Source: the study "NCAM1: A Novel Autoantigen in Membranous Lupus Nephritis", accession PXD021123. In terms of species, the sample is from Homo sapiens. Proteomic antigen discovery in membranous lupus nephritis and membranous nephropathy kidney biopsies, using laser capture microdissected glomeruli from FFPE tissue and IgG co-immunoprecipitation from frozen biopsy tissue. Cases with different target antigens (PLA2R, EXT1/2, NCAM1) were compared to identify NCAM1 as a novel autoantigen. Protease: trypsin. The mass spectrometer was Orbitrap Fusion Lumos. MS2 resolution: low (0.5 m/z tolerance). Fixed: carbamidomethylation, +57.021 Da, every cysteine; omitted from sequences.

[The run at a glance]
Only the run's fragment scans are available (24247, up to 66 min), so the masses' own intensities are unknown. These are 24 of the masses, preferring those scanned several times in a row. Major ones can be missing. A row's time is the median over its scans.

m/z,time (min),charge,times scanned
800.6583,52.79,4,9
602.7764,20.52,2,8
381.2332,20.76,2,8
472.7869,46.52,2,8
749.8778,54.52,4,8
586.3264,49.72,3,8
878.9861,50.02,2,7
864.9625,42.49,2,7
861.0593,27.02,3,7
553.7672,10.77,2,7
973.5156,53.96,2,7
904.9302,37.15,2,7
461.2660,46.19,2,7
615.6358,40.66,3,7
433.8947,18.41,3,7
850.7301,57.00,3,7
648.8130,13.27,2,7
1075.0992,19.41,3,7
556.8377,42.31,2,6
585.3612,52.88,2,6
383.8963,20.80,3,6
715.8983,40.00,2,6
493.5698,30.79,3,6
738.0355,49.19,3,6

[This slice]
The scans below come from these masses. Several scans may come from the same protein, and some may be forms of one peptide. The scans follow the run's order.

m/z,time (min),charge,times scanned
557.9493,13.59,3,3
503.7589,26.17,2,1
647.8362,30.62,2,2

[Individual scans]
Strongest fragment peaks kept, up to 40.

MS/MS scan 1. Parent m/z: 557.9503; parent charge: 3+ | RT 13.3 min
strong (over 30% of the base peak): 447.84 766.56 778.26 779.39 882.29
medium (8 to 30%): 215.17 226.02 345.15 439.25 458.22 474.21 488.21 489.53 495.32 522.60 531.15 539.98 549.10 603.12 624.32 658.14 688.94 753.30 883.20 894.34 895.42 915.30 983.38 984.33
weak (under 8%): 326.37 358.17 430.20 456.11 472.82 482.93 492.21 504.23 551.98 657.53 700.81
Labelled peaks: 778.26 y(7); 215.17 b(2); 430.20 b(4); 894.34 b(8); 447.84 b(8)++; 549.10 b(10)++; 358.17 y(3)-H2O; 326.37 b(3)-NH3; 551.98 precursor-H2O+++; 779.39 y(7) isotope; 895.42 b(8) isotope
Likeliest peptide: TLKSFSMVDSSISNR
Chance of being right: 90%
Source protein: Atos homolog protein A (ATOSA, Q32MH5)

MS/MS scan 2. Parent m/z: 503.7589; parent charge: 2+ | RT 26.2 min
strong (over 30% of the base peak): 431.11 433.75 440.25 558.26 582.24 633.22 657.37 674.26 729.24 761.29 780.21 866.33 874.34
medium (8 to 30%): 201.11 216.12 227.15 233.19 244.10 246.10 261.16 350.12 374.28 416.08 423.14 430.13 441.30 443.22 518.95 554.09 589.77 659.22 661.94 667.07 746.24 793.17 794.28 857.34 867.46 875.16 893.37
Labelled peaks: 633.22 y(6); 761.29 y(7); 857.34 y(9)-H2O; 246.10 y(2) or b(3)
Likeliest peptide: MGGKQSTAAR
Chance of being right: 90%
Source protein: E3 ubiquitin-protein ligase ZNRF1 (ZNRF1, Q8ND25)

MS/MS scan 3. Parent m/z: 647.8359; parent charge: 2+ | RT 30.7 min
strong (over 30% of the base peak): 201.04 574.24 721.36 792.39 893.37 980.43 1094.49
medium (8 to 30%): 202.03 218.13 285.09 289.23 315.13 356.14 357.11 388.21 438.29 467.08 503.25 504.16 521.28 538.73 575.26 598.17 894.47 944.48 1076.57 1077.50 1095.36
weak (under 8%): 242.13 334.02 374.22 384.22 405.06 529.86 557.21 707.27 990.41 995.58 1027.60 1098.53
Labelled peaks: 218.13 y(2); 980.43 y(10); 1094.49 y(11); 201.04 b(2); 315.13 b(3); 893.37 b(9); 990.41 b(10); 1077.50 b(11); 384.22 y(4)-H2O; 1076.57 y(11)-H2O; 538.73 y(11)-H2O++; 721.36 b(7)-H2O; 894.47 b(9) isotope; 1095.36 y(11) isotope
Likeliest peptide: AENVVEPGPPSAK
Chance of being right: 90%
Source protein: Histone acetyltransferase p300 (EP300, Q09472)

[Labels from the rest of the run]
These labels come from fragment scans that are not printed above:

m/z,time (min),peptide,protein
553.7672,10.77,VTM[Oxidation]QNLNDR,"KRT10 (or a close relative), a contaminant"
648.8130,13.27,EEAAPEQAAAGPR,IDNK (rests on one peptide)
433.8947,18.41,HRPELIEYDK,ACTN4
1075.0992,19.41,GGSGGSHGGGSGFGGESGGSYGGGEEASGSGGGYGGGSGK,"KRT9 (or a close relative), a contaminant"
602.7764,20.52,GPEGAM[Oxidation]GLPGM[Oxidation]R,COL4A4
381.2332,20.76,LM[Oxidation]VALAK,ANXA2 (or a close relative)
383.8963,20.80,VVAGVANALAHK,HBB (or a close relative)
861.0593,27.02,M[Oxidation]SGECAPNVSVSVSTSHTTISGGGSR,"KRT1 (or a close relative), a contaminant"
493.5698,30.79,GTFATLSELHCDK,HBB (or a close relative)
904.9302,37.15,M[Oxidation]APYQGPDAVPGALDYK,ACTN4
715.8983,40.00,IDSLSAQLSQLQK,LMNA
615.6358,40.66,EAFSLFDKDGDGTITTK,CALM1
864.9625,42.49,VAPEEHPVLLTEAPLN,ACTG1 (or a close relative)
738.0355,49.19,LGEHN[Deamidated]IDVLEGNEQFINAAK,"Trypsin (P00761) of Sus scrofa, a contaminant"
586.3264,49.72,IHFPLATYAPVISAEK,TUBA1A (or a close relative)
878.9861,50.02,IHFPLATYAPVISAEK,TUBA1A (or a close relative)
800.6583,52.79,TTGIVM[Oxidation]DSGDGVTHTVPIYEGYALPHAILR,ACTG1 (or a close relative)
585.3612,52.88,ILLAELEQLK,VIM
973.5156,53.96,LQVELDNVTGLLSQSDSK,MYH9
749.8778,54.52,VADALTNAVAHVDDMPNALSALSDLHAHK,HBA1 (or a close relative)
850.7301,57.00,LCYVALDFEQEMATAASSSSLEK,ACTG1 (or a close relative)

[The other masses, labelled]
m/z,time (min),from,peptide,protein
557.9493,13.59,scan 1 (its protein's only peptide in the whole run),TLKSFSMVDSSISNR,ATOSA (rests on one peptide)
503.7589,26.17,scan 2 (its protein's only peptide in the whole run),MGGKQSTAAR,ZNRF1 (rests on one peptide)
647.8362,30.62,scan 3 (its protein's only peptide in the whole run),AENVVEPGPPSAK,EP300 (rests on one peptide)
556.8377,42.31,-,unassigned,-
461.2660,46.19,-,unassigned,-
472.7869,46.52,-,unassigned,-